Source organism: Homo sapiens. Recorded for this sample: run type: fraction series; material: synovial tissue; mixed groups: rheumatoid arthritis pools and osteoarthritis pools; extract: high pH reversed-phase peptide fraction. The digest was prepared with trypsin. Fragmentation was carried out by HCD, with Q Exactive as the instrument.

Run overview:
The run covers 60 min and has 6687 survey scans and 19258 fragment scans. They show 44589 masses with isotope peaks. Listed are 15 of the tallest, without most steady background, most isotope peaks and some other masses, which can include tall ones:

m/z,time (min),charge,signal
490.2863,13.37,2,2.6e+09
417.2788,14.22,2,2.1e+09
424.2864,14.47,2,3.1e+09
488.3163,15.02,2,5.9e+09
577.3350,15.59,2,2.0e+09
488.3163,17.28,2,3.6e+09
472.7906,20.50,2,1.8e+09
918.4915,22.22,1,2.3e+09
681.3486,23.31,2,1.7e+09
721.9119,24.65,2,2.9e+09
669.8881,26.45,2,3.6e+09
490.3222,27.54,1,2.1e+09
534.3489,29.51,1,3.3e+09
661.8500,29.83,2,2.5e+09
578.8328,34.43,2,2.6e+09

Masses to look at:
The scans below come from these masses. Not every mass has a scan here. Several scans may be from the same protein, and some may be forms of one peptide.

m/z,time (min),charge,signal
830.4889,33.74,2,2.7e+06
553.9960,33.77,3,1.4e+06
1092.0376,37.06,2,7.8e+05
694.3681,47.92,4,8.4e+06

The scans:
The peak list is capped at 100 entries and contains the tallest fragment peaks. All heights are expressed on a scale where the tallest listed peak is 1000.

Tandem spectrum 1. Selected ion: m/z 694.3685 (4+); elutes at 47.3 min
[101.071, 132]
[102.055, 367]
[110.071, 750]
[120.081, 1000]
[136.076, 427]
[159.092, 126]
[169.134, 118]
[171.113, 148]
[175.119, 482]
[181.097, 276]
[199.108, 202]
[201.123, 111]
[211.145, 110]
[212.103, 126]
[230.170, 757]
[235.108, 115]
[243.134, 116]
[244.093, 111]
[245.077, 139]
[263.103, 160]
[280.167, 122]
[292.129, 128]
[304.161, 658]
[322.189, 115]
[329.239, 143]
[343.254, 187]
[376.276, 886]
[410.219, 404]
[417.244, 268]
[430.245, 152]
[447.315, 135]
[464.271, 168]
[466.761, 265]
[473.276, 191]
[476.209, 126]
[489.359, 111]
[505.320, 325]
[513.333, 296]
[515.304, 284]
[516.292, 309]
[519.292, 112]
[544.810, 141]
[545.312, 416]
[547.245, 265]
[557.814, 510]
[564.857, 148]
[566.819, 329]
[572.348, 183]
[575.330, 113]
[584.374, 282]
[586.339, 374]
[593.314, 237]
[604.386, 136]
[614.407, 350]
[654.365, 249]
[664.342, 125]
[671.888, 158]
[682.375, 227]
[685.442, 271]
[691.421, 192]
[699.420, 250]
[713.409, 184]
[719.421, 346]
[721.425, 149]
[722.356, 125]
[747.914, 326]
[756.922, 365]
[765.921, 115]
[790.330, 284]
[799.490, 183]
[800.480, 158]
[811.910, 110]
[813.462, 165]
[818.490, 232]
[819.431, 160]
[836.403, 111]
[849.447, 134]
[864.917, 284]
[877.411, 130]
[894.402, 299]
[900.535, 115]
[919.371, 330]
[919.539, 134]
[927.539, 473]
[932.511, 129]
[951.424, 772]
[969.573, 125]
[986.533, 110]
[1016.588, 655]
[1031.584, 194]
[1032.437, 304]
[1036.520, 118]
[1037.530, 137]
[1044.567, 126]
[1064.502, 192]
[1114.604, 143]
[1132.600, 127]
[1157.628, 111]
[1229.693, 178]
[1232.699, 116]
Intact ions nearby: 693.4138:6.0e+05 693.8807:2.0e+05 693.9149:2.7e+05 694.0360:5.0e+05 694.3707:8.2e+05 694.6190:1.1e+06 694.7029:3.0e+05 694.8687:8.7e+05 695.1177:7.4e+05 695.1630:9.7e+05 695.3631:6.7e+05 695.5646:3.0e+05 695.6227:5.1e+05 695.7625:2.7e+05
Candidates:
1) [+229.1629]-SLDHHIVTPLTSLVIENEAGDER [0.99]
Annotated peaks: y1 +R (175.119), y2 +E (304.161), y4 +GD (476.209), y5 +A (547.245), y7 +NE (790.330), y8 +E (919.371), b3 +[+229.1629]-SLD (545.312), b4 +H (682.375), b5 +H (819.431), b5^2 (410.219), b6 +I (932.511), b6^2 (466.761), b7 +V (1031.584), b7^2 (516.292), b8^2 +T (566.819), b9 +P (1229.693), b10^2 +L (671.888), b12^2 +TS (765.921), b18^2 (1114.604), b8-18^2 (557.814), b11-18^2 (713.409), b12-18^2 (756.922), b13-18^2 (813.462), b15-18^2 (919.539), internal AGD (244.093), imm E (102.055), imm H (110.071), cleaved tag (230.170)

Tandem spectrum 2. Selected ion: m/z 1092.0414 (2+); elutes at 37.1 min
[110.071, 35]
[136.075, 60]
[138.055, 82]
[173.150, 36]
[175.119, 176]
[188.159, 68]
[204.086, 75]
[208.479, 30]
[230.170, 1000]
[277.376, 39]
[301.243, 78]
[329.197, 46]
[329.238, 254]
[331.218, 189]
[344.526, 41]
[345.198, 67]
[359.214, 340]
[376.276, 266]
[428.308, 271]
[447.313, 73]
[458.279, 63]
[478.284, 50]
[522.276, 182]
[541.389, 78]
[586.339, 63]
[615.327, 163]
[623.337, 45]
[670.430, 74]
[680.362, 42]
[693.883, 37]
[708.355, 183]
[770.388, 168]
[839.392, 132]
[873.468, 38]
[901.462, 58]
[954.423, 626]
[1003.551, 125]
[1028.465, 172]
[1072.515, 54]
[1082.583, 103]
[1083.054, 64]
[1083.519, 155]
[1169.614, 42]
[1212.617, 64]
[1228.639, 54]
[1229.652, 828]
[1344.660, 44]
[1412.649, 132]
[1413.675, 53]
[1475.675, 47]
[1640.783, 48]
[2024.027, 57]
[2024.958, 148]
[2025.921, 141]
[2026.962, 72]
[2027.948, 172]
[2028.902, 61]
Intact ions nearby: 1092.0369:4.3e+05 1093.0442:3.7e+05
Candidates:
1) [+229.1629]-EYWMDPEGEMK[+229.1629]PGR [0.99]
Annotated peaks: y1 +R (175.119), y3 +PG (329.197), y7 (1003.551), y9 +PE (1229.652), y9^2 (615.327), y10 +D (1344.660), b1 +[+229.1629]-E (359.214), b2 +Y (522.276), b3 +W (708.355), b4 +M (839.392), b5 +D (954.423), y9-17 (1212.617), a1 (331.218), a3 (680.362), precursor-17^2 (1083.519), internal PEGEMK[+229.1629] (901.462), imm Y (136.075), cleaved tag (230.170)

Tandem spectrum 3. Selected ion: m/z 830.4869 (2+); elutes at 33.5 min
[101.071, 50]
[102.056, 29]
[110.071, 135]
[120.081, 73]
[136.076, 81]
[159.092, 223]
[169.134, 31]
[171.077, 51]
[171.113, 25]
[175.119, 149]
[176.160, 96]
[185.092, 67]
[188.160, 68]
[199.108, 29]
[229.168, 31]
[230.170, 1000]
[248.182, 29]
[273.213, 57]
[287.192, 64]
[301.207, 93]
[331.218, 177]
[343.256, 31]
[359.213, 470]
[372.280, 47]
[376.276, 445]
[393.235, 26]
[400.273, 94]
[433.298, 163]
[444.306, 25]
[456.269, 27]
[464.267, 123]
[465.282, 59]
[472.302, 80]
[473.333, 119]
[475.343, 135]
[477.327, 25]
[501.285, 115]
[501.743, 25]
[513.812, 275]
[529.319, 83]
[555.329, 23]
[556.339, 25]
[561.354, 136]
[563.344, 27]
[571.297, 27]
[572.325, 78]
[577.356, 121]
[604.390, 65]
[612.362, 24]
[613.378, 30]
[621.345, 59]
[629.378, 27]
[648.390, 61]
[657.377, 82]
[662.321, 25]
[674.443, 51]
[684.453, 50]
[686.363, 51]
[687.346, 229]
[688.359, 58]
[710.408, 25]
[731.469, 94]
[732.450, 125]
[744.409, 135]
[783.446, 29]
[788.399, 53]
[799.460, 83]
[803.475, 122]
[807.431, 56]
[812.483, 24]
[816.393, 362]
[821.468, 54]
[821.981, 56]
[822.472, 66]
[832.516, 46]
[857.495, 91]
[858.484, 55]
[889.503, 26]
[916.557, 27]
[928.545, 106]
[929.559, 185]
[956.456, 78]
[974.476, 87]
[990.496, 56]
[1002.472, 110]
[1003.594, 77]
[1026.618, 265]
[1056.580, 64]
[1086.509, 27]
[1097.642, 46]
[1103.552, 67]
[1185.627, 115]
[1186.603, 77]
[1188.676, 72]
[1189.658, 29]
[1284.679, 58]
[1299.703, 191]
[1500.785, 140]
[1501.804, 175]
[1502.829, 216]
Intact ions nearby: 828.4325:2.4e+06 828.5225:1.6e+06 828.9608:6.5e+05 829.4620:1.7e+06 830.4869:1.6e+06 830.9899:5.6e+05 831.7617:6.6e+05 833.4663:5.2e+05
Candidates:
1) [+229.1629]-ELGQSLAQEVK[+229.1629] [0.99]
Annotated peaks: y1 +K[+229.1629] (376.276), y2 +V (475.343), y3 +E (604.390), y4 +Q (732.450), y5 +A (803.475), y6 +L (916.557), y7 +S (1003.594), y9 +GQ (1188.676), b1 +[+229.1629]-E (359.213), b2 +L (472.302), b3 +G (529.319), b4 +Q (657.377), b5 +S (744.409), b6 +L (857.495), b7 +A (928.545), b8 +Q (1056.580), b9 +E (1185.627), b10 +V (1284.679), y5-18^2 (393.235), a1 (331.218), a2 (444.306), a4 (629.378), precursor-18^2 (821.468), precursor-17^2 (821.981), imm Q (101.071), imm E (102.056), cleaved tag (230.170)

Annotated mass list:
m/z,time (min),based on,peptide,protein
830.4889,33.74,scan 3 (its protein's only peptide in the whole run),[+229.1629]-ELGQSLAQEVK[+229.1629],AARS2 (rests on one peptide)
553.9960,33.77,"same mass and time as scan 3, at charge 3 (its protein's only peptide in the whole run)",[+229.1629]-ELGQSLAQEVK[+229.1629],AARS2 (rests on one peptide)
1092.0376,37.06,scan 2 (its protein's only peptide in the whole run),[+229.1629]-EYWMDPEGEMK[+229.1629]PGR,SUB1 (rests on one peptide)
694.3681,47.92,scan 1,[+229.1629]-SLDHHIVTPLTSLVIENEAGDER,ITIH2